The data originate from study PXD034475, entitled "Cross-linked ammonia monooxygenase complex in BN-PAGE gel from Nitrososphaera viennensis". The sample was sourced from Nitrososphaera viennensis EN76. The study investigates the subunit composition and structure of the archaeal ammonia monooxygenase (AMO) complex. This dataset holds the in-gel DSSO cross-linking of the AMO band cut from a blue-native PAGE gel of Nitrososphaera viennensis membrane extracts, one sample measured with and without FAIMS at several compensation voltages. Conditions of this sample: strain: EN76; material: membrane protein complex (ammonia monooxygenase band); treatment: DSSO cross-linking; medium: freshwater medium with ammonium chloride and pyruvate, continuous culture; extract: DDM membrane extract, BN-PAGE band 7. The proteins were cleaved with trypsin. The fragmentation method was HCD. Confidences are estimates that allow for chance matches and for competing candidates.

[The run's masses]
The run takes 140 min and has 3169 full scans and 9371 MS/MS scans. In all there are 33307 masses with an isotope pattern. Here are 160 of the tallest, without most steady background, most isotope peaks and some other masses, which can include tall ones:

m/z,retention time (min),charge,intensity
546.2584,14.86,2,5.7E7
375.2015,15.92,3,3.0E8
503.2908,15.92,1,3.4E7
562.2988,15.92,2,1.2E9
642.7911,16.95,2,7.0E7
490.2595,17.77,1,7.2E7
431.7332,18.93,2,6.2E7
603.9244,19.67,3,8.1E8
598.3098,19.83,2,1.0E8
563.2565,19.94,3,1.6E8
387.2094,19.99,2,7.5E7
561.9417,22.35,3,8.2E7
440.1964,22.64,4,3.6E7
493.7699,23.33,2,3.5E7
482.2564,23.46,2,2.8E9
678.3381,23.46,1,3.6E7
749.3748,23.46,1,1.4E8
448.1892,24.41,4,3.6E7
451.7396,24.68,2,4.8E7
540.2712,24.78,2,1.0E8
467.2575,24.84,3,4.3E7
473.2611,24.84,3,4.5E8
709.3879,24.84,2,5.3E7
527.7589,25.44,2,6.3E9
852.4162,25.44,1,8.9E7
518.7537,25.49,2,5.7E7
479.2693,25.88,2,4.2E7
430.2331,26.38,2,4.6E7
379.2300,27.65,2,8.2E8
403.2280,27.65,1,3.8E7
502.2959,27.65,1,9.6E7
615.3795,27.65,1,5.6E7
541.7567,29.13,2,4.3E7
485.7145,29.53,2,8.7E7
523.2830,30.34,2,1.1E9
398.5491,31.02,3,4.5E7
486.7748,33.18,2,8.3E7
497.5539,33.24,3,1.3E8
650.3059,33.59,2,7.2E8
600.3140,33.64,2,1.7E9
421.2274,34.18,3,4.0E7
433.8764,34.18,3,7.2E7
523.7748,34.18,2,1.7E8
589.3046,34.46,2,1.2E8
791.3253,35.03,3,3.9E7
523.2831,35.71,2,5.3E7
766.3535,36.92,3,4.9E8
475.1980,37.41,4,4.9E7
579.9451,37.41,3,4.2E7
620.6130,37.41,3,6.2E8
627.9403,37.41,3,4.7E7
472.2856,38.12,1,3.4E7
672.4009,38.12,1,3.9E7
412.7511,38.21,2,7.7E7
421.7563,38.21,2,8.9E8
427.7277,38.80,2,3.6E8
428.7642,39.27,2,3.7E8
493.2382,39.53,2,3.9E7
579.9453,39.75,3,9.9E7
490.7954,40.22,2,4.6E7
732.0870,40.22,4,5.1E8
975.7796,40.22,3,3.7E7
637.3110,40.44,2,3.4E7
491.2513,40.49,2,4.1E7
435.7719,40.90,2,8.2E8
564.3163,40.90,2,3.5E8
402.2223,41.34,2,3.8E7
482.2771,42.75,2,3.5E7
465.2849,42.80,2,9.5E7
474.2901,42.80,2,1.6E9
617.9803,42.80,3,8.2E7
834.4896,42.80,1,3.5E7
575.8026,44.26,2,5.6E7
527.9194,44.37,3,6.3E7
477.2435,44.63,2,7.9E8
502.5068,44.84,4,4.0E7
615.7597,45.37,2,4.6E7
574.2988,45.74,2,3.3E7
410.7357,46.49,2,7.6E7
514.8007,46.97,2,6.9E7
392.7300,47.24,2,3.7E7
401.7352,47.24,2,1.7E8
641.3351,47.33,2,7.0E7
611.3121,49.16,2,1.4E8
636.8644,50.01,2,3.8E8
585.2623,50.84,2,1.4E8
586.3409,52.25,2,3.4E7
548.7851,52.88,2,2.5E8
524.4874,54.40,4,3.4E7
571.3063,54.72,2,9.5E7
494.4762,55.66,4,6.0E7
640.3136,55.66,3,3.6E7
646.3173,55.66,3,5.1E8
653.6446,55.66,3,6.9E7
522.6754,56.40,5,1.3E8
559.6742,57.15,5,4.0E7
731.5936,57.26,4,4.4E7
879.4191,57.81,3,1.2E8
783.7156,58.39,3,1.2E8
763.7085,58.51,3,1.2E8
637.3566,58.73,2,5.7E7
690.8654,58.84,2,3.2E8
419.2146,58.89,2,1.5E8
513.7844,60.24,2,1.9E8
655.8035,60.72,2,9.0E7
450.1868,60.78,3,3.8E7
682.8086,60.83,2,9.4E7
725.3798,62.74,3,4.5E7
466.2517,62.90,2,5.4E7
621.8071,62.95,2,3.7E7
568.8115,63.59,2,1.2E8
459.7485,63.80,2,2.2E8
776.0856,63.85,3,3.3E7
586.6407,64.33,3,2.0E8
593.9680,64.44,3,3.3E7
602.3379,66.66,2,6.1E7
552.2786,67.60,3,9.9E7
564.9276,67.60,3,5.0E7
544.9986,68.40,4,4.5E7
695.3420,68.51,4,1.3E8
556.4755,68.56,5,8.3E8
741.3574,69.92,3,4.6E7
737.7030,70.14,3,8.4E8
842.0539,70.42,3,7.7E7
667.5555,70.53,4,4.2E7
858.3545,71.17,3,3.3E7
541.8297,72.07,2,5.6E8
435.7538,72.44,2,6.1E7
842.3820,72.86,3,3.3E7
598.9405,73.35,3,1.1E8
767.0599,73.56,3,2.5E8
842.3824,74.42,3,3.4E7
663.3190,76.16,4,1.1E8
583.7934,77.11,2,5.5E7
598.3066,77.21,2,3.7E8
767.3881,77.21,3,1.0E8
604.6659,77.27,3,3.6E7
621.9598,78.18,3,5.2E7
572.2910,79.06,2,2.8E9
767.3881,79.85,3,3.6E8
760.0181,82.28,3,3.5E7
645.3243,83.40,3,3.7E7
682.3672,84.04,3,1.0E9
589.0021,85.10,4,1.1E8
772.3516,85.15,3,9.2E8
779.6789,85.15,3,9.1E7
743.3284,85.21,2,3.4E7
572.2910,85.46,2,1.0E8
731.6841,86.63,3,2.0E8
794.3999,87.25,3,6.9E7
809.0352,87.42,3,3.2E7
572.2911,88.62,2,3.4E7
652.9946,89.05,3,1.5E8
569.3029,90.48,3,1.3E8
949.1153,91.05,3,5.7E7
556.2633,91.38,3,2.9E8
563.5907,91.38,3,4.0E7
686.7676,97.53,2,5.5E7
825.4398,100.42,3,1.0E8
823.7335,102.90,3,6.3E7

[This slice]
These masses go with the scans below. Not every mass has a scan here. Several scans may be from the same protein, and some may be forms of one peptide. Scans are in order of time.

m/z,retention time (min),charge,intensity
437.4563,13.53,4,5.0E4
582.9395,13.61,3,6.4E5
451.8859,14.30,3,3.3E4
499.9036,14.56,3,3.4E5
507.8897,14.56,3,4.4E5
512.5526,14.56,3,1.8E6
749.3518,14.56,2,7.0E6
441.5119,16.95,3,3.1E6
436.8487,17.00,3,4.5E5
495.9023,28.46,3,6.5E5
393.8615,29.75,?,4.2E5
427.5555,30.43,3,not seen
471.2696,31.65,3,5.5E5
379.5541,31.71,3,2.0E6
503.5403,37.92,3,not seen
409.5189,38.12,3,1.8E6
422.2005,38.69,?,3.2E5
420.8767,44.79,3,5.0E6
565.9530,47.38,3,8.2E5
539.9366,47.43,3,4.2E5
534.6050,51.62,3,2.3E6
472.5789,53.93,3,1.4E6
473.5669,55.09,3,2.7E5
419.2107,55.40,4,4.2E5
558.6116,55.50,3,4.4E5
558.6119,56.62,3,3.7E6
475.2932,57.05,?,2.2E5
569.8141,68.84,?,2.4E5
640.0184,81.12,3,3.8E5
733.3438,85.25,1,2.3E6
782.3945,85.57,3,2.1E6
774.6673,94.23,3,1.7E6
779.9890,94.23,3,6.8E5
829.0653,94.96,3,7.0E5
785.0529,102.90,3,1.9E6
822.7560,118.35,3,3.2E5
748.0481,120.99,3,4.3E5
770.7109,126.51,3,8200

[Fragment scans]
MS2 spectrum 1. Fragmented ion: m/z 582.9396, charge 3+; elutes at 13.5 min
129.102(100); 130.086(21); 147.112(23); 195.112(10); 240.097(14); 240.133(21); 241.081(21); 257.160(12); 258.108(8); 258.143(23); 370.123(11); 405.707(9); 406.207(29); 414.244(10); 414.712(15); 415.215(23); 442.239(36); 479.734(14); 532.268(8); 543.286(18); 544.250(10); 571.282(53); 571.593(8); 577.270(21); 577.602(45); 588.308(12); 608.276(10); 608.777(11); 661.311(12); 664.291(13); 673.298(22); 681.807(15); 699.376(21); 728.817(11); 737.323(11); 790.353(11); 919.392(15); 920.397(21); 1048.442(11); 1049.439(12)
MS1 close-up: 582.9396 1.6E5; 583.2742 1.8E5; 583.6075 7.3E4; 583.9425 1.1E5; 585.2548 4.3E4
Candidates:
- REGVEKEEEEEQQK, probability 0.99
Source protein: NADH-quinone oxidoreductase subunit J (nuoJ, A0A060HIP7)
Annotation: y1-18 (129.102) | y1-17 (130.086) | y1 (147.112) | internal EQ-18 (240.097) | y2-18 (257.160) | internal EQ (258.108) | y2-17 (258.143) | b7-18(2+) (405.707) | a4 (414.244) | b7(2+) (414.712) | b4 (442.239) | y4 (532.268) | a5 (543.286) | b5 (571.282) | prec-17(3+) (577.270) | b10(2+) (608.276) | b10(2+) iso1 (608.777) | y5 (661.311) | b6 (699.376) | y6 (790.353) | y7 (919.392) | y8 (1048.442) | y8 iso1 (1049.439)

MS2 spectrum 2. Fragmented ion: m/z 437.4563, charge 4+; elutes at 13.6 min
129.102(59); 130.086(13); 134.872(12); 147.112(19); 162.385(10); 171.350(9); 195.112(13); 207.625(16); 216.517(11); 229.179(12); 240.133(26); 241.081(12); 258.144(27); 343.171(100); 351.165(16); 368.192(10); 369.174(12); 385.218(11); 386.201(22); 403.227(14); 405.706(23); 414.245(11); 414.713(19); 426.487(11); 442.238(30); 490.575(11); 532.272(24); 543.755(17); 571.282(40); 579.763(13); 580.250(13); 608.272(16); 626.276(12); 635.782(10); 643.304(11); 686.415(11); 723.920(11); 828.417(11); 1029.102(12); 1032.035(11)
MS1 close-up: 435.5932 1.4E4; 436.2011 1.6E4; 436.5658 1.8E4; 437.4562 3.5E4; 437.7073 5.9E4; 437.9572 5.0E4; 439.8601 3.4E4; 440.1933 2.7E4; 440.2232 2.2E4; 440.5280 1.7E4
Same neutral mass as scan 1, in a different charge state and at about the same time. Shared peaks include that scan's b4, b5, b7(2+), b10(2+), y1 and y4.
Candidates:
- REGVEKEEEEEQQK, probability 0.99
Source protein: NADH-quinone oxidoreductase subunit J (nuoJ, A0A060HIP7)
Annotation: y1-18 (129.102) | y1-17 (130.086) | y1 (147.112) | y2-17 (258.144) | b3 (343.171) | y3-18 (385.218) | y3-17 (386.201) | y3 (403.227) | b7-18(2+) (405.706) | a4 (414.245) | b7(2+) (414.713) | b4 (442.238) | y4 (532.272) | b9(2+) (543.755) | b5 (571.282) | y9-18(2+) (579.763) | y9-17(2+) (580.250) | b10(2+) (608.272) | y5-18 (643.304) | b7 (828.417)

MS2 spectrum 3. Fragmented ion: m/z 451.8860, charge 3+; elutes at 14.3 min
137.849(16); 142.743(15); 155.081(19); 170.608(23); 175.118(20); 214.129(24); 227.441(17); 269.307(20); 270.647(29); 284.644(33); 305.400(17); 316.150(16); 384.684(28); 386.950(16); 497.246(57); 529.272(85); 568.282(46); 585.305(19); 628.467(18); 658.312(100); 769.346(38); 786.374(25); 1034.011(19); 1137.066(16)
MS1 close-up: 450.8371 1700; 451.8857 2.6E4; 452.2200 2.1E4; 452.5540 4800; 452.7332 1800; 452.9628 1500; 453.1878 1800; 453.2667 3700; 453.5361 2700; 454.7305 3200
Candidates:
- GRGPEAQEGRPAE, probability 0.99
Source protein: Uncharacterized protein (NVIE_027260, A0A060HVD8)
Annotation: internal GP (155.081) | b2 (214.129) | b6(2+) (284.644) | y3 (316.150) | y7-18(2+) (384.684) | b5 (497.246) | y5 (529.272) | b6 (568.282) | y6 (658.312) | y7-17 (769.346) | y7 (786.374)

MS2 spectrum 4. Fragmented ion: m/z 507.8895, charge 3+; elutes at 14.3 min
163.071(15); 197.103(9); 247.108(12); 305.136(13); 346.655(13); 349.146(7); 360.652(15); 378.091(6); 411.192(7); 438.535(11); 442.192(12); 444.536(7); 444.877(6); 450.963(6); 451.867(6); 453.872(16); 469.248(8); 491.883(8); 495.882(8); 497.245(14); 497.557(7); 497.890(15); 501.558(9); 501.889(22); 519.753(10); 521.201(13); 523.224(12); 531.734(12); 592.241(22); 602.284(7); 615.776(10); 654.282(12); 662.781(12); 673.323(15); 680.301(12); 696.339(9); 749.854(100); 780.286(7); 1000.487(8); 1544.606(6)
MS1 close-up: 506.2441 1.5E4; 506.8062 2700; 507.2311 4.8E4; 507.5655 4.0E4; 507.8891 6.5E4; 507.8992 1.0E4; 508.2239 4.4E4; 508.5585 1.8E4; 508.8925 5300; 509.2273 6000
Candidates:
- GRGPEAQEGRPAESG with an aluminium ion in place of three protons (+23.958 Da) (unlocalised), probability 0.90
Source protein: Uncharacterized protein (NVIE_027260, A0A060HVD8)
Annotation: y2 (163.071) | b2-17 (197.103) | b7(2+) (360.652) | y5-18 (442.192) | prec-18(3+) (501.889) | b5 (521.201) | b10-17(2+) (523.224) | b10(2+) (531.734) | b6 (592.241) | b12(2+) (615.776) | y7 (673.323) | b13(2+) (680.301)

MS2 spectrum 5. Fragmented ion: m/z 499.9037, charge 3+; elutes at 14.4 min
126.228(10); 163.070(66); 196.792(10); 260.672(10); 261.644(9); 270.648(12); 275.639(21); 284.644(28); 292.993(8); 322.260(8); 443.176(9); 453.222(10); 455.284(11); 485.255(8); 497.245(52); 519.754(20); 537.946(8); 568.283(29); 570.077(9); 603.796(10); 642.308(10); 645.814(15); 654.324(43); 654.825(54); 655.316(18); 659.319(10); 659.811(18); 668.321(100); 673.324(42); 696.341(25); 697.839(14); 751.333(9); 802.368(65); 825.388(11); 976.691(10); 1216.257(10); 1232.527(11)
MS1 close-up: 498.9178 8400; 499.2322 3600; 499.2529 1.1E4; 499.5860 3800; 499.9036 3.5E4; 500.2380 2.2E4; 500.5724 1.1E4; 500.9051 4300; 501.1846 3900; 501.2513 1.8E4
Compared with scan 4, this peptide measures about 23.96 Da lighter. Shared peaks include scan 4's y2 and y7. Shifted by that mass, divided by the ion's charge: scan 4's b5 to 497.245, b6 to 568.283, b10(2+) to 519.754, b12(2+) to 603.796, b13(2+) to 668.321.
Candidates:
- GRGPEAQEGRPAESG, probability 0.99
Source protein: Uncharacterized protein (NVIE_027260, A0A060HVD8)
Annotation: y2 (163.070) | b6-18(2+) (275.639) | b6(2+) (284.644) | b5 (497.245) | b10(2+) (519.754) | b6 (568.283) | b12(2+) (603.796) | y7-18 (655.316) | b13-18(2+) (659.319) | b13-17(2+) (659.811) | b13(2+) (668.321) | y7 (673.324) | b7 (696.341) | y8 (802.368) | b8 (825.388)

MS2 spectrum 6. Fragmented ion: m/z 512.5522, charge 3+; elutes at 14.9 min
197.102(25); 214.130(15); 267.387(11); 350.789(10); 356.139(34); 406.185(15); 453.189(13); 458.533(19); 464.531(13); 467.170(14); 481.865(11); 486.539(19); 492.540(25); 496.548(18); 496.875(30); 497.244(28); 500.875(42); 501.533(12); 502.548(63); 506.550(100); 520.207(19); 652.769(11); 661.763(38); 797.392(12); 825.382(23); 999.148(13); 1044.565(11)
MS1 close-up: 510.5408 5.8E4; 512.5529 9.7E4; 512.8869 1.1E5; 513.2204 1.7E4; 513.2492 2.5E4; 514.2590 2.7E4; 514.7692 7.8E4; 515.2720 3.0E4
Candidates: no confident match

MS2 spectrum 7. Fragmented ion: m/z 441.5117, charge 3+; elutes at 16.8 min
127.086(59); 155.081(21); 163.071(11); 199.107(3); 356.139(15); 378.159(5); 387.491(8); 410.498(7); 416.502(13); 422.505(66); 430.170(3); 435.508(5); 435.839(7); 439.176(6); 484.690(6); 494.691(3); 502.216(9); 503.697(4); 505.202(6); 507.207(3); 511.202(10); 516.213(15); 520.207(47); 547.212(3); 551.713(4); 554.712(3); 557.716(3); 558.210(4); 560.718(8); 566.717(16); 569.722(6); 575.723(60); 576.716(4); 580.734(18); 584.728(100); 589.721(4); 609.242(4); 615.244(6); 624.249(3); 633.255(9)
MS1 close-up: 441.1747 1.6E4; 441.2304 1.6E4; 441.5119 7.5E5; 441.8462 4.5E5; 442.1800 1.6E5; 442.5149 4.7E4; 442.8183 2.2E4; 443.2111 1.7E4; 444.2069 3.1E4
Compared with scan 5, the neutral mass is about 175.18 Da lighter. Recurring here: that scan's y2. Shifted by that mass, divided by the ion's charge: that scan's b12(2+) to 516.213 (b10(2+) here), b13(2+) to 580.734 (b11(2+) here).
Candidates:
- GPEAQEGRPAESG + a calcium ion in place of two protons (+37.947 Da) (site open), probability 0.90
Source protein: Uncharacterized protein (NVIE_027260, A0A060HVD8)
Annotation: a2 (127.086) | b2 (155.081) | y2 (163.071) | y12(3+) (422.505) | prec-18(3+) (435.508) | prec-17(3+) (435.839) | y9(2+) (484.690) | b10-18(2+) (507.207) | y10-18(2+) (511.202) | b10(2+) (516.213) | y10(2+) (520.207) | y11-18(2+) (575.723) | b11(2+) (580.734) | y11(2+) (584.728) | b12-18(2+) (615.244) | b12(2+) (624.249) | y12(2+) (633.255)

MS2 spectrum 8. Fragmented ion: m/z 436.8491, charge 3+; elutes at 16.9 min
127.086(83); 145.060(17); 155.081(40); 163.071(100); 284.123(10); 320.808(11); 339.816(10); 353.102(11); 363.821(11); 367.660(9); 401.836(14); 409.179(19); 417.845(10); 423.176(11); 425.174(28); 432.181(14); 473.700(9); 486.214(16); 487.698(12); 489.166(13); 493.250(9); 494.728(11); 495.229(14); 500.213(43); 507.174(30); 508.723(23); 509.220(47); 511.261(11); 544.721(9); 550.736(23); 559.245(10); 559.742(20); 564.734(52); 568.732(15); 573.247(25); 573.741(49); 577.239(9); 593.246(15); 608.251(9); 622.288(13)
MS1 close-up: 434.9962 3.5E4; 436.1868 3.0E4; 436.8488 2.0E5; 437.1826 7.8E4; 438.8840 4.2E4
Compared with scan 4, this peptide measures about 213.12 Da lighter. Recurring here: scan 4's y2. Moved by the same mass, divided by the ion's charge: that scan's b10(2+) to 425.174 (b8(2+) here), b12(2+) to 509.220 (b10(2+) here), b13(2+) to 573.741 (b11(2+) here).
Candidates:
- GPEAQEGRPAESG with an aluminium ion in place of three protons (+23.958 Da); the site is not settled, probability 0.90
Source protein: Uncharacterized protein (NVIE_027260, A0A060HVD8)
Annotation: a2 (127.086) | y2-18 (145.060) | b2 (155.081) | y2 (163.071) | b3 (284.123) | internal AQE(al) (353.102) | y12(3+) (417.845) | b8(2+) (425.174) | b9(2+) (473.700) | b10-18(2+) (500.213) | b10(2+) (509.220) | b11-18(2+) (564.734) | y11-18(2+) (568.732) | b11(2+) (573.741) | b12-18(2+) (608.251)

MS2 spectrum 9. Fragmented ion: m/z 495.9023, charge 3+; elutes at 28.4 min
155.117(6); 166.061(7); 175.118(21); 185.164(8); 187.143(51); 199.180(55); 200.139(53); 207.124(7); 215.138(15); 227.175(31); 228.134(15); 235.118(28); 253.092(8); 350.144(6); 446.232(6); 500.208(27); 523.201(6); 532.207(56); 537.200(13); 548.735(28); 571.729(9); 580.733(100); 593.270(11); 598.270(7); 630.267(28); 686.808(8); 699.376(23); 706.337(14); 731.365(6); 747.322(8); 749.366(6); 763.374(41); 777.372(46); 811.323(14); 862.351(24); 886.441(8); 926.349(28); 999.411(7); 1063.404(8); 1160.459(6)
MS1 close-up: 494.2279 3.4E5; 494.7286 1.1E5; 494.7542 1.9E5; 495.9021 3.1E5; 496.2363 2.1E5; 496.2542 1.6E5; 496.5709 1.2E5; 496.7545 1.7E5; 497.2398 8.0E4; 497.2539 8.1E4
Candidates:
- ILVPHDGTEM(ox)SDR, probability 0.99
Source protein: Putative universal stress family protein (NVIE_003960, A0A060HCX3)
Annotation: y1 (175.118) | a2 (199.180) | internal PH-28 (207.124) | b2 (227.175) | internal PH (235.118) | internal HD (253.092) | internal PHD (350.144) | y9-64(2+) (500.208) | y9-18(2+) (523.201) | y9(2+) (532.207) | y10-64(2+) (548.735) | y10-18(2+) (571.729) | y10(2+) (580.733) | y11-64(2+) (598.270) | y11(2+) (630.267) | y12(2+) (686.808) | y7-64 (747.322) | y7 (811.323) | y8-64 (862.351) | y8 (926.349) | y9-64 (999.411) | y9 (1063.404) | y10 (1160.459)

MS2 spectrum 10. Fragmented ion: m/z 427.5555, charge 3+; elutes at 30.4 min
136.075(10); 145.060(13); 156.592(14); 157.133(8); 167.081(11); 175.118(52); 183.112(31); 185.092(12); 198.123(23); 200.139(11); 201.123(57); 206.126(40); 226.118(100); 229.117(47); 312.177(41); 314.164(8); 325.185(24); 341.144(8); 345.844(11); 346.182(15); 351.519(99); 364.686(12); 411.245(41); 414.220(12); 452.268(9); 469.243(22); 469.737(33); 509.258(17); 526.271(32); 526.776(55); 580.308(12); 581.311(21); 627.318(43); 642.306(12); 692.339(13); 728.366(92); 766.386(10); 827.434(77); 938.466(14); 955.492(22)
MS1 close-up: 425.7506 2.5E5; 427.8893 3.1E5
Candidates:
- IDPQVTTDVHR, probability 0.99
Source protein: DNA primase small subunit PriS (priA, A0A060HNL6)
Annotation: y2(2+) (156.592) | y1 (175.118) | internal PQ-28 (198.123) | a2 (201.123) | y3(2+) (206.126) | internal PQ (226.118) | b2 (229.117) | y2 (312.177) | y5(2+) (314.164) | internal PQV (325.185) | internal DPQ (341.144) | y9(3+) (351.519) | y6(2+) (364.686) | y3 (411.245) | y7(2+) (414.220) | y8-18(2+) (469.243) | y8-17(2+) (469.737) | y4 (526.271) | y9(2+) (526.776) | y5 (627.318) | internal PQVTTD (642.306) | y6 (728.366) | y7 (827.434) | y8-17 (938.466) | y8 (955.492)

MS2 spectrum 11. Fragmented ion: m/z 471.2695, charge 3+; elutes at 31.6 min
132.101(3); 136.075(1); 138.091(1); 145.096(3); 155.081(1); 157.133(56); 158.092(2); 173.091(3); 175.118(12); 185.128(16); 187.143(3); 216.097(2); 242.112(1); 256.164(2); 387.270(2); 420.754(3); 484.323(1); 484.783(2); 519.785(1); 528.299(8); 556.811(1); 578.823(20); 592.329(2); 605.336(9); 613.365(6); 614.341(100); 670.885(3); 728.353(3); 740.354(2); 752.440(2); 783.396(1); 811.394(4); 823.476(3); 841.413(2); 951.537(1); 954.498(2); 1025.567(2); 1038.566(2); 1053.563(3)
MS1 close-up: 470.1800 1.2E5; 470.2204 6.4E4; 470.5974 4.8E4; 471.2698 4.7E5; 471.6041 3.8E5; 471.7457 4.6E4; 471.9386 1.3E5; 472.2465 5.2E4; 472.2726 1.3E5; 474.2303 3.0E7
Candidates:
- AIATSQARPELVR, probability 0.99
Source protein: Putative alanine dehydrogenase (ald, A0A060HIJ3)
Annotation: internal AT-28 (145.096) | internal AT-18 (155.081) | a2 (157.133) | y1-17 (158.092) | internal AT (173.091) | y1 (175.118) | b2 (185.128) | internal SQ (216.097) | b3 (256.164) | y3 (387.270) | y7(2+) (420.754) | y8(2+) (484.783) | y9-17(2+) (519.785) | y9(2+) (528.299) | y10(2+) (578.823) | y11-18(2+) (605.336) | y5 (613.365) | y11(2+) (614.341) | y12(2+) (670.885) | y6-17 (752.440) | y7-17 (823.476) | y8-17 (951.537) | y9-17 (1038.566)

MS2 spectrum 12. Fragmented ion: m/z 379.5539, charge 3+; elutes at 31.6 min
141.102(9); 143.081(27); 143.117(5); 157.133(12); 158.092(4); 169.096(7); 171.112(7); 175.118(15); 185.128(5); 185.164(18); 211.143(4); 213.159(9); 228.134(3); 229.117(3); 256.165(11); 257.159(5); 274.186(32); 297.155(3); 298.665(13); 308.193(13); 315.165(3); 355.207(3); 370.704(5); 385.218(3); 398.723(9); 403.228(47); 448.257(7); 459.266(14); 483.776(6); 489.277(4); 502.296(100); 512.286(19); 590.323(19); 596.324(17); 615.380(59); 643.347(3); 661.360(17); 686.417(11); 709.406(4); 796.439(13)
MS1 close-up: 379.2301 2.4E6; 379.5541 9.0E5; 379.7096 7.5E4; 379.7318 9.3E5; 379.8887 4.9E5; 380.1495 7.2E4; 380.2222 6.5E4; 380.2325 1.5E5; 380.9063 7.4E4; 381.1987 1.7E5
Candidates:
- LGAVSIHGVQR, probability 0.95
Source protein: Mannosyl-3-phosphoglycerate synthase (mngA, A0A060HDM7)
Annotation: a2 (143.117) | y1-17 (158.092) | b2 (171.112) | y1 (175.118) | internal GAV (228.134) | y5(2+) (298.665) | internal GAVS (315.165) | y6(2+) (355.207) | y3-17 (385.218) | y7(2+) (398.723) | y8(2+) (448.257) | y4 (459.266) | y9(2+) (483.776) | y10(2+) (512.286) | y5 (596.324) | y6 (709.406) | y7 (796.439)

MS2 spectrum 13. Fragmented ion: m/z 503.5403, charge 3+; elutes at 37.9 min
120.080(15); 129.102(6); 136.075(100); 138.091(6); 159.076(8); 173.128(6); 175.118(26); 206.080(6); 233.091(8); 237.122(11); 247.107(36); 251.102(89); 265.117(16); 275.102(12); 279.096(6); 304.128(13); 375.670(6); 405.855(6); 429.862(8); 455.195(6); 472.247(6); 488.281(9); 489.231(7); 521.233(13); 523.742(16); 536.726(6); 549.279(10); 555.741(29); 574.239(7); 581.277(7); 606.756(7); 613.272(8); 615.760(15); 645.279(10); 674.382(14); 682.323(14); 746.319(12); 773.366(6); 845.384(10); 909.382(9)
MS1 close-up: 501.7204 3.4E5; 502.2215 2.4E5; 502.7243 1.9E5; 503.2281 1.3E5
Candidates:
- DYGTYYTAHM(ox)DR, probability 0.99
Source protein: Uncharacterized protein (NVIE_028010, A0A060HVJ5)
Annotation: immonium Y (136.075) | internal GT (159.076) | y1 (175.118) | internal TY-28 (237.122) | internal TY-18 (247.107) | a2 (251.102) | internal TY (265.117) | b2 (279.096) | y7(2+) (455.195) | b9(2+) (536.726) | y4 (574.239) | y5-64 (581.277) | y10-18(2+) (606.756) | y10(2+) (615.760) | y5 (645.279) | y6-64 (682.323) | y6 (746.319) | y7-64 (845.384) | y7 (909.382)

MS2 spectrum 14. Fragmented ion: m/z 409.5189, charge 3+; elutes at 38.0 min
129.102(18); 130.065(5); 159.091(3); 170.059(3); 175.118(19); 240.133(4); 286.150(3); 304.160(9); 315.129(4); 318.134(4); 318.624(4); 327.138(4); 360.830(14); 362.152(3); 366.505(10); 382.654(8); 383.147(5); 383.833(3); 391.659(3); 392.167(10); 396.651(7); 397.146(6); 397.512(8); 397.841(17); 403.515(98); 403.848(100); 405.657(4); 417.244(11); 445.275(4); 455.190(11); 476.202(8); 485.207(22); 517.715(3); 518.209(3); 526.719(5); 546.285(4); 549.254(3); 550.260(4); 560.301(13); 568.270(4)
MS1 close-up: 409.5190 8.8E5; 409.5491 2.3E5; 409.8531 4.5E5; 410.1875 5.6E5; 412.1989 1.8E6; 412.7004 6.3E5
Candidates:
- EKWAQELER + a calcium ion in place of two protons (+37.947 Da) (site open), probability 0.90
Source protein: Uncharacterized protein (NVIE_004540, A0A060HGB8)
Annotation: immonium W (159.091) | y1 (175.118) | b2-18 (240.133) | y2-18 (286.150) | y2 (304.160) | y8(3+) (366.505) | y6(2+) (392.167) | b6-18(2+) (396.651) | b6-17(2+) (397.146) | prec-18(3+) (403.515) | prec-17(3+) (403.848) | b6(2+) (405.657) | y3 (417.244) | y7-18(2+) (476.202) | y7(2+) (485.207) | b8-18(2+) (517.715) | b8-17(2+) (518.209) | b8(2+) (526.719) | y8(2+) (549.254)

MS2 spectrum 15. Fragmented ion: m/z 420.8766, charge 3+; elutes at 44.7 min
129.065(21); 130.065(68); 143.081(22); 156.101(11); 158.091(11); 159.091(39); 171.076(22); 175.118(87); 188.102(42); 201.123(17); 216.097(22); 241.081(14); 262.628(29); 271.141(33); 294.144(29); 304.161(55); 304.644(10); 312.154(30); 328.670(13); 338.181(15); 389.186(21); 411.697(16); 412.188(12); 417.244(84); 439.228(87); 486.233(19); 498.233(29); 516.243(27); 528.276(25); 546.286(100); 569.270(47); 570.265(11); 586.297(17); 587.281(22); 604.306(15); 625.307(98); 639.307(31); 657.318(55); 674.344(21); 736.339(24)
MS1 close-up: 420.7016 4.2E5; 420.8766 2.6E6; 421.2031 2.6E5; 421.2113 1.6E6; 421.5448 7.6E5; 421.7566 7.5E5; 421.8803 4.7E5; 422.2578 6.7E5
Compared with scan 14, this peptide measures about 34.07 Da heavier. The peaks in common include scan 14's y1, y2 and y3.
Candidates:
- EK(lac)WAQELER, probability 0.65
- something else, probability 0.35
Source protein: Uncharacterized protein (NVIE_004540, A0A060HGB8), if the peptide is right
Annotation: y1-17 (158.091) | immonium W (159.091) | y1 (175.118) | b4(2+) (294.144) | y2 (304.161) | b2-18 (312.154) | y5-18(2+) (328.670) | y3 (417.244) | b3-18 (498.233) | b3 (516.243) | y4-18 (528.276) | y4 (546.286) | b4-18 (569.270) | internal K(lac)WAQ (586.297) | b4 (587.281) | y5-17 (657.318) | y5 (674.344)

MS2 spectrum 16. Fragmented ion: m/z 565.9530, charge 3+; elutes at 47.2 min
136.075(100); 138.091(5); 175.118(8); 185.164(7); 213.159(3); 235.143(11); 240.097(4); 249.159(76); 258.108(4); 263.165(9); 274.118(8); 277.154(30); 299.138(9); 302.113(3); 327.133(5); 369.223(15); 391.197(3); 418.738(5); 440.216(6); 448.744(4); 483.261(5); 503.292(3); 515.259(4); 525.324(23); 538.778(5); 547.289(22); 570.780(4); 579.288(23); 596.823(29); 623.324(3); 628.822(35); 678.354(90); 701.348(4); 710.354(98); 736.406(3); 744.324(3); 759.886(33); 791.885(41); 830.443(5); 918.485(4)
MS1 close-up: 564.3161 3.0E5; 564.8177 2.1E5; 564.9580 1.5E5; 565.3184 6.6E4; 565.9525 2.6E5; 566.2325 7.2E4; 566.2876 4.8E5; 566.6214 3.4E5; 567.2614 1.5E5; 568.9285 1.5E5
Candidates:
- IYYVQEM(ox)IDRPPR, probability 0.99
Source protein: Lysine biosynthesis enzyme (lysX2, A0A060HKA9)
Annotation: immonium Y (136.075) | y1 (175.118) | internal QE-18 (240.097) | a2 (249.159) | internal QE (258.108) | y4(2+) (263.165) | b2 (277.154) | internal YY-28 (299.138) | internal YY (327.133) | y3 (369.223) | internal YVQ (391.197) | b3 (440.216) | y8-64(2+) (483.261) | y8(2+) (515.259) | y4 (525.324) | y9-64(2+) (547.289) | y9-17(2+) (570.780) | y9(2+) (579.288) | y10-64(2+) (596.823) | y5-17 (623.324) | y10(2+) (628.822) | y11-64(2+) (678.354) | y11-18(2+) (701.348) | y11(2+) (710.354) | y6-17 (736.406) | y12-64(2+) (759.886) | y12(2+) (791.885)

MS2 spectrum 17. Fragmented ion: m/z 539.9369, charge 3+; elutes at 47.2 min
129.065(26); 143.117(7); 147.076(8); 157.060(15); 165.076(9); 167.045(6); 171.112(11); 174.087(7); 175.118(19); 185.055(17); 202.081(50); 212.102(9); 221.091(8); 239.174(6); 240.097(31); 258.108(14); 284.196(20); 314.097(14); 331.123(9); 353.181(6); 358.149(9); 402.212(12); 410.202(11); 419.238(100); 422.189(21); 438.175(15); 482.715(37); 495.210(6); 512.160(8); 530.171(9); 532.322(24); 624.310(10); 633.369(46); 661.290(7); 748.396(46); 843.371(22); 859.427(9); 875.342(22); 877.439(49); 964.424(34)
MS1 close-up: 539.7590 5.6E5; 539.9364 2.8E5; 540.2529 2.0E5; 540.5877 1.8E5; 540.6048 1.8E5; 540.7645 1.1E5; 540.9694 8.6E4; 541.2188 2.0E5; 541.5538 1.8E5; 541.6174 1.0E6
Candidates:
- EQIGLIPDEKHHW(ox), probability 0.85
- something else, probability 0.15
Source protein: Uncharacterized protein (NVIE_004540, A0A060HGB8)
Annotation: y1 (221.091) | b2-18 (240.097) | b2 (258.108) | internal IGL (284.196) | b3-18 (353.181) | y2 (358.149) | b4-18 (410.202) | y7(2+) (482.715) | y3 (495.210) | y10(2+) (624.310) | y7 (964.424)

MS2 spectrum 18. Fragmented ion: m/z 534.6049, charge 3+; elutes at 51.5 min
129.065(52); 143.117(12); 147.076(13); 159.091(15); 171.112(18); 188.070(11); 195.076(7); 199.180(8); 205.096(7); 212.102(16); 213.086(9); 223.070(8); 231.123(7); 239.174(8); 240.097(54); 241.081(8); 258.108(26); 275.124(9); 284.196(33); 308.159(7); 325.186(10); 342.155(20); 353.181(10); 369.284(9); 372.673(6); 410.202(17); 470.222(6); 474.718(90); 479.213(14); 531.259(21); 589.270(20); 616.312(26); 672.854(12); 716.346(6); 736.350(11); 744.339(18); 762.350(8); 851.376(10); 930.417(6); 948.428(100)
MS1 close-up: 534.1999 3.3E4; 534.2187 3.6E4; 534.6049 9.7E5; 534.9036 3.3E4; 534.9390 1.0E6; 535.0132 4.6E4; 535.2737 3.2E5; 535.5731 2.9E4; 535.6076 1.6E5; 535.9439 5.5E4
Against scan 17, this peptide measures about 16.00 Da lighter. Shared peaks include scan 17's b2. Shifted by that mass, divided by the ion's charge: that scan's y1 to 205.096, y2 to 342.155, y3 to 479.213, y7 to 948.428, y7(2+) to 474.718.
Candidates:
- EQIGLIPDEKHHW, probability 0.99
Source protein: Uncharacterized protein (NVIE_004540, A0A060HGB8)
Annotation: internal IG-28 (143.117) | immonium W (159.091) | internal IG (171.112) | y1 (205.096) | internal PD (213.086) | b2-18 (240.097) | b2-17 (241.081) | b2 (258.108) | internal HH (275.124) | internal IGL (284.196) | y2 (342.155) | b3-18 (353.181) | b4-18 (410.202) | internal PDEK (470.222) | y7(2+) (474.718) | y3 (479.213) | y8(2+) (531.259) | y10(2+) (616.312) | y11(2+) (672.854) | y5 (736.350) | internal PDEKHH (744.339) | y6 (851.376) | y7-18 (930.417) | y7 (948.428)

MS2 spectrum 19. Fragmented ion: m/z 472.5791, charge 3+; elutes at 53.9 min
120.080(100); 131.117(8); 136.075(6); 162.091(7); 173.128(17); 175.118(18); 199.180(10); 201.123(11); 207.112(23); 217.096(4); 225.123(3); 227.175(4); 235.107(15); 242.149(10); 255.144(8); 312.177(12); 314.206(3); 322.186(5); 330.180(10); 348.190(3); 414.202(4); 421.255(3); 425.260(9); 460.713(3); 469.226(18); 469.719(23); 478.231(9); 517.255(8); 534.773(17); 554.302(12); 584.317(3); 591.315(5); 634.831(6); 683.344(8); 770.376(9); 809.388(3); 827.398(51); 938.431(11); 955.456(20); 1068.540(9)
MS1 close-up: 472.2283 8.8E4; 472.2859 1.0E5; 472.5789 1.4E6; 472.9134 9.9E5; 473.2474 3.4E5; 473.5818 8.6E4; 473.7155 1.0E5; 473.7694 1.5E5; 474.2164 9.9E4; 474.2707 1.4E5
Candidates:
- FSILQGSEEIHR, probability 0.99
Source protein: Putative transcriptional regulator TrmB (NVIE_000920, A0A060HF82)
Annotation: immonium F (120.080) | internal SI-28 (173.128) | y1 (175.118) | internal IL-28 (199.180) | internal SI (201.123) | a2 (207.112) | b2-18 (217.096) | internal IL (227.175) | b2 (235.107) | internal LQ (242.149) | y2 (312.177) | internal SIL (314.206) | b3-18 (330.180) | b3 (348.190) | y7(2+) (414.202) | y3 (425.260) | y8-18(2+) (469.226) | y8-17(2+) (469.719) | y8(2+) (478.231) | y9(2+) (534.773) | y4 (554.302) | y10(2+) (591.315) | y11(2+) (634.831) | y5 (683.344) | y6 (770.376) | y7-18 (809.388) | y7 (827.398) | y8-17 (938.431) | y8 (955.456) | y9 (1068.540)

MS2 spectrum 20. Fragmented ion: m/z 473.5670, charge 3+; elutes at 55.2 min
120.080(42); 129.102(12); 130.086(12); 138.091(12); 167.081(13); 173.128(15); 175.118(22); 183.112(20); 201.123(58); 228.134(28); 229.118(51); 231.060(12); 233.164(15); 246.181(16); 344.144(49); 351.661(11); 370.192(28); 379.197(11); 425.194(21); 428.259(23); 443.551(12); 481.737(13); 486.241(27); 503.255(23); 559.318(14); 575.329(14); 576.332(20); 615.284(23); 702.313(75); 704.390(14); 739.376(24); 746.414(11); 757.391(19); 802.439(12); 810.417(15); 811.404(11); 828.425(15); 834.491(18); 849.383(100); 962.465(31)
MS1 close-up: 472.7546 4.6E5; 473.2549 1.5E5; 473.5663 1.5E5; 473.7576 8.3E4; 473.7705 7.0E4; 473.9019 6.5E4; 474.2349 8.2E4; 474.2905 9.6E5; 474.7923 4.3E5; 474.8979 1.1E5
Candidates:
- LDDLLFSESHSR, probability 0.99
Source protein: Phosphoribosylformylglycinamidine synthase subunit PurL (purL, A0A060HNR8)
Annotation: immonium F (120.080) | y1 (175.118) | a2 (201.123) | b2 (229.118) | internal DD (231.060) | b3 (344.144) | y6(2+) (351.661) | y7(2+) (425.194) | y8(2+) (481.737) | y4 (486.241) | y5 (615.284) | y6 (702.313) | y7 (849.383) | y8 (962.465)

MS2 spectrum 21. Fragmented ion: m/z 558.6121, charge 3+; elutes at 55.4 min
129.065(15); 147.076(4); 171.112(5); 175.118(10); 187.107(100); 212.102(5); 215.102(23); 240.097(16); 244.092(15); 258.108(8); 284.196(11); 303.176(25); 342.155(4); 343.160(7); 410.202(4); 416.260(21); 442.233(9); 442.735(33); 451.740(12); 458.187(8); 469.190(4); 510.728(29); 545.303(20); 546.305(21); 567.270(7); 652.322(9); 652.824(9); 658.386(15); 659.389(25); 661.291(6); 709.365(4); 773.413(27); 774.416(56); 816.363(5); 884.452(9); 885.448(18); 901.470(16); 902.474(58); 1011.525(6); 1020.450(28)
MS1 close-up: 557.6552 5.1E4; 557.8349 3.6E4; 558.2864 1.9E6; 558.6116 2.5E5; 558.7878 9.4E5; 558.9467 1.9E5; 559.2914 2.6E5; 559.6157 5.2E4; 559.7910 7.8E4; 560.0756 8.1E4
Candidates:
- EQIGLIPDEK(lac)HHW, probability 0.35
- something else, probability 0.65
Source protein: Uncharacterized protein (NVIE_004540, A0A060HGB8), if the peptide is right
Annotation: b2-18 (240.097) | b2 (258.108) | y2 (342.155) | b4-18 (410.202) | y7(2+) (510.728) | y8(2+) (567.270) | y10(2+) (652.322) | y10(2+) iso1 (652.824) | y7 (1020.450)

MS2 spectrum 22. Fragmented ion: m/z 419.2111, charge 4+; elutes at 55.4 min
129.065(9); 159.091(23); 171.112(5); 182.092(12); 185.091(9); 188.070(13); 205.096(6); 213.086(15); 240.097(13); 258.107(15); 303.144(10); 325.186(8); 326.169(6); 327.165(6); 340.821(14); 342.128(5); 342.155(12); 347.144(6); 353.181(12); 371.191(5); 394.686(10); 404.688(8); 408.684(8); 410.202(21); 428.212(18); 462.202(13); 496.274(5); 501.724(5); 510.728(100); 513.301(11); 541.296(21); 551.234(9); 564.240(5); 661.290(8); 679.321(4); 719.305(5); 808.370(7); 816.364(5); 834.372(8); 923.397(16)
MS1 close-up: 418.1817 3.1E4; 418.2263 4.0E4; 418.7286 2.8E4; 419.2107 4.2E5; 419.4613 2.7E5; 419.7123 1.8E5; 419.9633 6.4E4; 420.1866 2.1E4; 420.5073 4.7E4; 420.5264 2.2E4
Candidates:
- EQIGLIPDEK(lac)HHW, probability 0.45
- something else, probability 0.55
Source protein: Uncharacterized protein (NVIE_004540, A0A060HGB8), if the peptide is right
Annotation: immonium W (159.091) | internal IG (171.112) | internal PD-28 (185.091) | y1 (205.096) | internal PD (213.086) | b2-18 (240.097) | b2 (258.107) | internal IPD (326.169) | y7(3+) (340.821) | internal PDE (342.128) | y2 (342.155) | b3-18 (353.181) | b3 (371.191) | y5(2+) (404.688) | b4-18 (410.202) | b4 (428.212) | y6(2+) (462.202) | y7-18(2+) (501.724) | y7(2+) (510.728) | a5 (513.301) | b5 (541.296) | y5 (808.370) | internal PDEK(lac)HH (816.364) | y6 (923.397)

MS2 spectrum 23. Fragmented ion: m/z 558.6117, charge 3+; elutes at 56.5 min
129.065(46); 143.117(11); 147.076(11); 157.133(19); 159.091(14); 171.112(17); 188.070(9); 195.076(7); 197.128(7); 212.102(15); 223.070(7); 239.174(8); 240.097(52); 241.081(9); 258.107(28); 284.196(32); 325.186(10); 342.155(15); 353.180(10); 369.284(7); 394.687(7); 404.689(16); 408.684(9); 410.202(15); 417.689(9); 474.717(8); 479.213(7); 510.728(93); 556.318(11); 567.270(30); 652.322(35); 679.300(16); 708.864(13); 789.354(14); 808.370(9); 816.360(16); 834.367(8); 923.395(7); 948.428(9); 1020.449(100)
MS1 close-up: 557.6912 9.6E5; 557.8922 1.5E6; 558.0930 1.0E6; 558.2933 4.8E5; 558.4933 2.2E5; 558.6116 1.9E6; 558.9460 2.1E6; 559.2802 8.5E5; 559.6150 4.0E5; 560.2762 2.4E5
Compared with scan 18, the neutral mass is about 72.02 Da heavier. The peaks in common include that scan's b2, y2 and y3. Shifted by that mass, divided by the ion's charge: scan 18's y5 to 808.370, y6 to 923.395, y7 to 1020.449, y7(2+) to 510.728, y8(2+) to 567.270.
Candidates:
- EQIGLIPDEK(lac)HHW, probability 0.75
- something else, probability 0.25
Source protein: Uncharacterized protein (NVIE_004540, A0A060HGB8), if the peptide is right
Annotation: internal IG-28 (143.117) | immonium W (159.091) | internal IG (171.112) | b2-18 (240.097) | b2-17 (241.081) | b2 (258.107) | internal IGL (284.196) | y2 (342.155) | b3-18 (353.180) | y5(2+) (404.689) | b4-18 (410.202) | y3 (479.213) | y7(2+) (510.728) | y8(2+) (567.270) | y10(2+) (652.322) | internal PDEK(lac)H (679.300) | y11(2+) (708.864) | y5 (808.370) | internal PDEK(lac)HH (816.360) | y6 (923.395) | y7 (1020.449)

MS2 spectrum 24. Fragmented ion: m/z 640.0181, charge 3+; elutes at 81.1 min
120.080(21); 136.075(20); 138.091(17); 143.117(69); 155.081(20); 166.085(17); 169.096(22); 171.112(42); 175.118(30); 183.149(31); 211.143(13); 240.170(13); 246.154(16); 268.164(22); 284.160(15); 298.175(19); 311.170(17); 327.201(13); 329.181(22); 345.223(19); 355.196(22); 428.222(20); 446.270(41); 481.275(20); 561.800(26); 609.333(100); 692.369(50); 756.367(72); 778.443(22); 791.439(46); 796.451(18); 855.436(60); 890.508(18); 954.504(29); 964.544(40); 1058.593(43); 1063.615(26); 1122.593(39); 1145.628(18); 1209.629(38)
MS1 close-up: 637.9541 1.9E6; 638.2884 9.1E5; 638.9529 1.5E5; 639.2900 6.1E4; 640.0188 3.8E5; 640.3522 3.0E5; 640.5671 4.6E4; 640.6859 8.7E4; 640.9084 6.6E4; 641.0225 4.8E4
Candidates:
- AVGTLGPISPAVVM(ox)YTVAR, probability 0.99
Source protein: 50S ribosomal protein L3 (rpl3p, A0A060HGI5)
Annotation: immonium Y (136.075) | a2 (143.117) | internal GP (155.081) | internal PA (169.096) | b2 (171.112) | y1 (175.118) | internal PI-28 (183.149) | internal PI (211.143) | y2 (246.154) | internal LGP (268.164) | internal PIS (298.175) | b4-18 (311.170) | b4 (329.181) | y3 (345.223) | internal GPIS (355.196) | y7(2+) (428.222) | y4 (446.270) | b6-18 (481.275) | y10(2+) (561.800) | y5 (609.333) | y6-64 (692.369) | y6 (756.367) | b9-18 (778.443) | y7-64 (791.439) | b9 (796.451) | y7 (855.436) | y8-64 (890.508) | y8 (954.504) | b11 (964.544) | y10-64 (1058.593) | b12 (1063.615) | y10 (1122.593) | y11-64 (1145.628) | y11 (1209.629)

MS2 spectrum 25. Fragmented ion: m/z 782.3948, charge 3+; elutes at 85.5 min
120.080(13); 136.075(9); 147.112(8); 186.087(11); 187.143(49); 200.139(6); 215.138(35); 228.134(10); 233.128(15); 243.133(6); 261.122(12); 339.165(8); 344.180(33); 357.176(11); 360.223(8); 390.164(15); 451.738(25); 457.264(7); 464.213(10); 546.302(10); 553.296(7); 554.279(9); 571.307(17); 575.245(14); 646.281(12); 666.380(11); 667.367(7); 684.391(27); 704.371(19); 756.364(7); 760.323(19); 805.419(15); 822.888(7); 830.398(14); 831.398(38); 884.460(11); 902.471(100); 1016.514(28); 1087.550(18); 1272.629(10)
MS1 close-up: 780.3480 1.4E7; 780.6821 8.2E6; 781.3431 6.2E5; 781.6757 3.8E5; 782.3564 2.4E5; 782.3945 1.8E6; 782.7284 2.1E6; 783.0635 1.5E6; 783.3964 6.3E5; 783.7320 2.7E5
Candidates:
- TLEINLPYEGQANPTGTWNVK, probability 0.99
Source protein: PEFG-CTERM sorting domain-containing protein (NVIE_022810, A0A060HTW6)
Annotation: immonium Y (136.075) | y1 (147.112) | internal GQ (186.087) | a2 (187.143) | internal IN-28 (200.139) | b2 (215.138) | internal IN (228.134) | internal PY-28 (233.128) | internal LE (243.133) | internal PY (261.122) | internal EIN-18 (339.165) | b3 (344.180) | internal EIN (357.176) | y3 (360.223) | internal PYE (390.164) | y8(2+) (451.738) | b4 (457.264) | y4 (546.302) | b5-18 (553.296) | b5-17 (554.279) | b5 (571.307) | internal PYEGQ (575.245) | internal PYEGQA (646.281) | b6-18 (666.380) | b6-17 (667.367) | b6 (684.391) | y6 (704.371) | y7 (805.419) | y15-17(2+) (822.888) | y15(2+) (831.398) | y8-18 (884.460) | y8 (902.471) | y9 (1016.514) | y10 (1087.550) | y12 (1272.629)

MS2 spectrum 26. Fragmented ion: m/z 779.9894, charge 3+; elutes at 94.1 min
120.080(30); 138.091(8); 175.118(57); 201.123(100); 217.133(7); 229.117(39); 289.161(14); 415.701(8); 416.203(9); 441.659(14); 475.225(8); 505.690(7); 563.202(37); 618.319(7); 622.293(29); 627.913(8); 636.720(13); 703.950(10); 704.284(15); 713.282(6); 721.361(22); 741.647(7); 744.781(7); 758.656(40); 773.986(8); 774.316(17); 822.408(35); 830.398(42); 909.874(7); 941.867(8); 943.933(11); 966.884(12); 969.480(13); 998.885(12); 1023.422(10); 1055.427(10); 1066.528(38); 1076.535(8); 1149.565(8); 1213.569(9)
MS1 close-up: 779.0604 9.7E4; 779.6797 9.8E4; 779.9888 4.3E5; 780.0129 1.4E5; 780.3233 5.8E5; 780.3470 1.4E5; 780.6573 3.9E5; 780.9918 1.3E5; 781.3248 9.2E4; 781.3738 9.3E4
Candidates:
- DIIDSQGDAGDM(ox)PFTVFANDR with a calcium ion in place of two protons (+37.947 Da); the site is not settled, probability 0.90
Source protein: PEFG-CTERM sorting domain-containing protein (NVIE_022810, A0A060HTW6)
Annotation: immonium F (120.080) | y1 (175.118) | a2 (201.123) | b2 (229.117) | y4 (475.225) | y5 (622.293) | y19(3+) (703.950) | y19(3+) iso1 (704.284) | y6 (721.361) | y20(3+) (741.647) | prec-64(3+) (758.656) | prec-18(3+) (773.986) | prec-17(3+) (774.316) | y7 (822.408) | y18-64(2+) (966.884) | y8 (969.480) | y18(2+) (998.885) | y19-64(2+) (1023.422) | y19(2+) (1055.427) | y9 (1066.528) | y10-64 (1149.565) | y10 (1213.569)

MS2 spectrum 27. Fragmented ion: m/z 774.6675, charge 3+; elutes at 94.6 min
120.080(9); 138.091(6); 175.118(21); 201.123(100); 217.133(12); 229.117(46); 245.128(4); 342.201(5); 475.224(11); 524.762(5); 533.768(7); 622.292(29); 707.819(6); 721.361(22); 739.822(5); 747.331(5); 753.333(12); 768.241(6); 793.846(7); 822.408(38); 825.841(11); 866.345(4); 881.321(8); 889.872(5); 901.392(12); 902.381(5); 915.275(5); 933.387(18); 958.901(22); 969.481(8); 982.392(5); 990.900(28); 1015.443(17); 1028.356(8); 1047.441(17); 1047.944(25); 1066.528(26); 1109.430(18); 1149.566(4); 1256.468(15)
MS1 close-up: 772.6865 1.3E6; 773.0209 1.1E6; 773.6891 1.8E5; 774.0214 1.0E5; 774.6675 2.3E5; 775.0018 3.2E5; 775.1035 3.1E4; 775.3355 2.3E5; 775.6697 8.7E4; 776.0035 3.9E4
Compared with scan 26, the neutral mass is about 15.97 Da lighter. Shared peaks include scan 26's b2, y1, y4, y5, y6, y7, y8 and y9. Shifted by that mass, divided by the ion's charge: that scan's y18(2+) to 990.900, y19(2+) to 1047.441.
Candidates:
- DIIDSQGDAGDM(ox)PFTVFANDR plus a sodium ion in place of a proton (+21.982 Da), site not determined, probability 0.90
Source protein: PEFG-CTERM sorting domain-containing protein (NVIE_022810, A0A060HTW6)
Annotation: immonium F (120.080) | y1 (175.118) | a2 (201.123) | internal PF-28 (217.133) | b2 (229.117) | internal PF (245.128) | b3 (342.201) | y4 (475.224) | y9-18(2+) (524.762) | y9(2+) (533.768) | y5 (622.292) | y6 (721.361) | prec-64(3+) (753.333) | y15-64(2+) (793.846) | y7 (822.408) | y15(2+) (825.841) | b8 (866.345) | y16(2+) (889.872) | y17-64(2+) (901.392) | y17(2+) (933.387) | y18-64(2+) (958.901) | y8 (969.481) | y18-17(2+) (982.392) | y18(2+) (990.900) | y19-64(2+) (1015.443) | y19(2+) (1047.441) | y19(2+) iso1 (1047.944) | y9 (1066.528) | b11 (1109.430) | y10-64 (1149.566) | b12 (1256.468)

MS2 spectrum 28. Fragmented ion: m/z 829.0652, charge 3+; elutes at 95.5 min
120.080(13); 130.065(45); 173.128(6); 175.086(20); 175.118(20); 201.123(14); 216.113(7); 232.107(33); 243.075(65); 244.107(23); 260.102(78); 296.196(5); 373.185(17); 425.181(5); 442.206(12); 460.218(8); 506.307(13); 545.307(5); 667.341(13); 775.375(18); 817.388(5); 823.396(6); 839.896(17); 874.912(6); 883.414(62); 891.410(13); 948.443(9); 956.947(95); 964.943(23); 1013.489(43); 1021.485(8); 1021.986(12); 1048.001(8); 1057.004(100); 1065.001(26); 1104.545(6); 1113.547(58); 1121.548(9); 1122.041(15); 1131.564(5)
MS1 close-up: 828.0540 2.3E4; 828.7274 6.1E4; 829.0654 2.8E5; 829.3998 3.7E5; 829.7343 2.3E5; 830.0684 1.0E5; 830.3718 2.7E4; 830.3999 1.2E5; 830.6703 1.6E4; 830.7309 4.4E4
Candidates: none found

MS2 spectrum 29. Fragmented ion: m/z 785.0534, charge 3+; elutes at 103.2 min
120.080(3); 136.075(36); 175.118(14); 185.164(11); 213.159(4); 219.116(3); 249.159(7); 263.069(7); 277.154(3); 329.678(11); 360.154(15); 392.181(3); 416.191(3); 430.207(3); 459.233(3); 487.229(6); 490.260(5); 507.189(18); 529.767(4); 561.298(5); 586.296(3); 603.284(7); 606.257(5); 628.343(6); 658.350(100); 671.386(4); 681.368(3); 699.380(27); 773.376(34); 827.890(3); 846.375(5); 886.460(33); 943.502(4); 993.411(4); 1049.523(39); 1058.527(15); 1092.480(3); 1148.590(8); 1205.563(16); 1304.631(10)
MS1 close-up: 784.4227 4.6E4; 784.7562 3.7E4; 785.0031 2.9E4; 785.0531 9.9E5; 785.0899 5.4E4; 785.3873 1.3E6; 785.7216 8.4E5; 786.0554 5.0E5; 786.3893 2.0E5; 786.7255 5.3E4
Candidates:
- VIGPGGFAPFDM(ox)VYLDPATVDR, probability 0.99
Source protein: Uncharacterized protein (NVIE_000620, A0A060HFU0)
Annotation: immonium F (120.080) | immonium Y (136.075) | y1 (175.118) | a2 (185.164) | b2 (213.159) | internal YL-28 (249.159) | internal DM(ox) (263.069) | internal YL (277.154) | y6(2+) (329.678) | internal PFD (360.154) | internal YLD (392.181) | internal PGGFA (430.207) | y4 (490.260) | internal PFDM(ox) (507.189) | y5 (561.298) | internal PFDM(ox)V (606.257) | b7 (628.343) | y6 (658.350) | a8 (671.386) | b8-18 (681.368) | b8 (699.380) | y7 (773.376) | y14(2+) (827.890) | y8 (886.460) | b10 (943.502) | y9 (1049.523) | b11 (1058.527) | y10 (1148.590) | b12 (1205.563) | b13 (1304.631)

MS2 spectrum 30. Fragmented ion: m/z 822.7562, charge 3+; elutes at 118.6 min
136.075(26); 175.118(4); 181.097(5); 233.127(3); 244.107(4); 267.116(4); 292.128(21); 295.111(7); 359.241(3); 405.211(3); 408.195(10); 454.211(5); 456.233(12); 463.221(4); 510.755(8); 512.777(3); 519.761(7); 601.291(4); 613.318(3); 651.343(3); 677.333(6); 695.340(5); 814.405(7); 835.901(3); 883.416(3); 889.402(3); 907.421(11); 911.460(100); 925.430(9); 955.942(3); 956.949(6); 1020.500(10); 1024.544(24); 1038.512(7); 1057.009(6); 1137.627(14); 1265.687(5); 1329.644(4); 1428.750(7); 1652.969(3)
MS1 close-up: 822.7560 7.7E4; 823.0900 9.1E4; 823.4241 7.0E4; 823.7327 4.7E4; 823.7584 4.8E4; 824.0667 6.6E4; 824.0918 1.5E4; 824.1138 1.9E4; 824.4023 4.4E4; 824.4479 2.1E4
Candidates:
- M(ox)FISTVETIYQIIPYYEALR, probability 0.99
Source protein: DNA-directed RNA polymerase subunit Rpo10 (rpoN, A0A060HQJ5)
Annotation: immonium Y (136.075) | y1 (175.118) | a2 (267.116) | internal YQ (292.128) | b2 (295.111) | y3 (359.241) | internal IYQ (405.211) | b3 (408.195) | y7(2+) (456.233) | y8(2+) (512.777) | y5 (651.343) | b6-18 (677.333) | b6 (695.340) | y6 (814.405) | b8-18 (907.421) | y7 (911.460) | b8 (925.430) | b9-18 (1020.500) | y8 (1024.544) | b9 (1038.512) | y9 (1137.627) | y10 (1265.687) | b11 (1329.644) | y11 (1428.750)

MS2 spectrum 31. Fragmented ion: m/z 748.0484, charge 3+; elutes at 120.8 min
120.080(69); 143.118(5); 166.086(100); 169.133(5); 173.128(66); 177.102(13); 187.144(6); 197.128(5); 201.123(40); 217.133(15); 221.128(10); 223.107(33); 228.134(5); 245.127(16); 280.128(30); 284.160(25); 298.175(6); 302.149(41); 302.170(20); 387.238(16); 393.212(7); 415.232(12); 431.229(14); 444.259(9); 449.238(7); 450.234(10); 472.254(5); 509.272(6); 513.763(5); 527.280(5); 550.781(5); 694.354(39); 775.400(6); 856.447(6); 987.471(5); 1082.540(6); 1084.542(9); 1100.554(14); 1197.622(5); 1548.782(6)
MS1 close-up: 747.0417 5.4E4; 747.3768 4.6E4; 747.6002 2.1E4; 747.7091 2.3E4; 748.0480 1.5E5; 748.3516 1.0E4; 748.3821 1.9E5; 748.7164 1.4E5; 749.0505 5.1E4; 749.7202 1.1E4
Candidates:
- TSLFRLRM(ox)EGNNIEYLGGR, probability 0.60
- something else, probability 0.40
Source protein: DNA helicase (mcm, A0A060HQX6), if the peptide is right
Annotation: immonium F (120.080) | internal LGG (228.134) | b3-18 (284.160) | b3 (302.170) | b4-18 (431.229) | b4 (449.238) | y6 (694.354) | b13 (1548.782)

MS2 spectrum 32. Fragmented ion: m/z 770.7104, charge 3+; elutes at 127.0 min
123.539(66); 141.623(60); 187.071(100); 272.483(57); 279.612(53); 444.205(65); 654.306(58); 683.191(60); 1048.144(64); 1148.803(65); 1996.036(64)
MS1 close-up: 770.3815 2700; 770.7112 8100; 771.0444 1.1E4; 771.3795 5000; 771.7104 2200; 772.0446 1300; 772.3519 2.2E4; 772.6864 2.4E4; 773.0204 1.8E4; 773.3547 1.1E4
Candidates: unknown

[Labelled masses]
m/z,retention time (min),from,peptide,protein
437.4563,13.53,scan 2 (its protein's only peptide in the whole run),REGVEKEEEEEQQK,nuoJ (rests on one peptide)
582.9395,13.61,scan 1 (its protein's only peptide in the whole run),REGVEKEEEEEQQK,nuoJ (rests on one peptide)
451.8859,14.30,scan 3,GRGPEAQEGRPAE,Uncharacterized protein (A0A060HVD8)
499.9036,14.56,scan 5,GRGPEAQEGRPAESG,Uncharacterized protein (A0A060HVD8)
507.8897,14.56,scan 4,GRGPEAQEGRPAESG with an aluminium ion in place of three protons (+23.958 Da); the site is not settled,Uncharacterized protein (A0A060HVD8)
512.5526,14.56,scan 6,unlabelled,-
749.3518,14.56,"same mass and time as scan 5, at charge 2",GRGPEAQEGRPAESG,Uncharacterized protein (A0A060HVD8)
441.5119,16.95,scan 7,"GPEAQEGRPAESG and a calcium ion in place of two protons (+37.947 Da), position not fixed by the fragments",Uncharacterized protein (A0A060HVD8)
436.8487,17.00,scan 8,GPEAQEGRPAESG with an aluminium ion in place of three protons (+23.958 Da); the site is not settled,Uncharacterized protein (A0A060HVD8)
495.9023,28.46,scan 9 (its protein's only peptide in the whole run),ILVPHDGTEM(ox)SDR,Putative universal stress family protein (A0A060HCX3) (rests on one peptide)
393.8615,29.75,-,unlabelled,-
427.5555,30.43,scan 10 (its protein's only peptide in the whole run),IDPQVTTDVHR,priA (rests on one peptide)
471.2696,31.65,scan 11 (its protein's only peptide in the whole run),AIATSQARPELVR,ald (rests on one peptide)
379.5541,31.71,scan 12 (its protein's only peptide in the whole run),LGAVSIHGVQR,mngA (rests on one peptide)
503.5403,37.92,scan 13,DYGTYYTAHM(ox)DR,Uncharacterized protein (A0A060HVJ5)
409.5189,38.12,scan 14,EKWAQELER with a calcium ion in place of two protons (+37.947 Da); the site is not settled,Uncharacterized protein (A0A060HGB8)
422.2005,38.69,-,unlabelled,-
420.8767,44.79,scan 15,EK(lac)WAQELER (uncertain),"Uncharacterized protein (A0A060HGB8), if the peptide is right"
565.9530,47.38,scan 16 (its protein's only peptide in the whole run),IYYVQEM(ox)IDRPPR,lysX2 (rests on one peptide)
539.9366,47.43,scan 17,EQIGLIPDEKHHW(ox),Uncharacterized protein (A0A060HGB8)
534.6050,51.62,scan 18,EQIGLIPDEKHHW,Uncharacterized protein (A0A060HGB8)
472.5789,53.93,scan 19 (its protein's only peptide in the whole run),FSILQGSEEIHR,Putative transcriptional regulator TrmB (A0A060HF82) (rests on one peptide)
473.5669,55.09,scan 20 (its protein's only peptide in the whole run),LDDLLFSESHSR,purL (rests on one peptide)
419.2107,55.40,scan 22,EQIGLIPDEK(lac)HHW (only a guess),"Uncharacterized protein (A0A060HGB8), if the peptide is right"
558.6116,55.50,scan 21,EQIGLIPDEK(lac)HHW (only a guess),"Uncharacterized protein (A0A060HGB8), if the peptide is right"
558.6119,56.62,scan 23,EQIGLIPDEK(lac)HHW (uncertain),"Uncharacterized protein (A0A060HGB8), if the peptide is right"
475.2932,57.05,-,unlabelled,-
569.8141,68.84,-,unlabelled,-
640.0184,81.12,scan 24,AVGTLGPISPAVVM(ox)YTVAR,rpl3p
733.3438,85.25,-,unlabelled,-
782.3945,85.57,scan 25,TLEINLPYEGQANPTGTWNVK,PEFG-CTERM sorting domain-containing protein (A0A060HTW6)
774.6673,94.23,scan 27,"DIIDSQGDAGDM(ox)PFTVFANDR and a sodium ion in place of a proton (+21.982 Da), position not fixed by the fragments",PEFG-CTERM sorting domain-containing protein (A0A060HTW6)
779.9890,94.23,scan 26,DIIDSQGDAGDM(ox)PFTVFANDR with a calcium ion in place of two protons (+37.947 Da); the site is not settled,PEFG-CTERM sorting domain-containing protein (A0A060HTW6)
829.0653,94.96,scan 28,unlabelled,-
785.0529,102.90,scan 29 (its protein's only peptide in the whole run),VIGPGGFAPFDM(ox)VYLDPATVDR,Uncharacterized protein (A0A060HFU0) (rests on one peptide)
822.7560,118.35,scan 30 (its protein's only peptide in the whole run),M(ox)FISTVETIYQIIPYYEALR,rpoN (rests on one peptide)
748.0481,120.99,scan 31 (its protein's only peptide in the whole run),TSLFRLRM(ox)EGNNIEYLGGR (uncertain),"mcm, if the peptide is right (rests on one peptide)"
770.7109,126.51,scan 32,unlabelled,-

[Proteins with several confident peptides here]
- Scans 3, 4, 5, 7 and 8: 3 peptides of Uncharacterized protein (NVIE_027260, A0A060HVD8). These scans cover residues 30-44 of its 44 residues.
- Scans 14, 17 and 18: 2 peptides of Uncharacterized protein (NVIE_004540, A0A060HGB8). These scans cover residues 57-65 and 70-82 of its 82 residues. Scans 15, 21, 22 and 23 may belong here too.
- Scans 25, 26 and 27: 2 peptides of PEFG-CTERM sorting domain-containing protein (NVIE_022810, A0A060HTW6). These scans cover residues 184-204 and 219-239 of its 281 residues.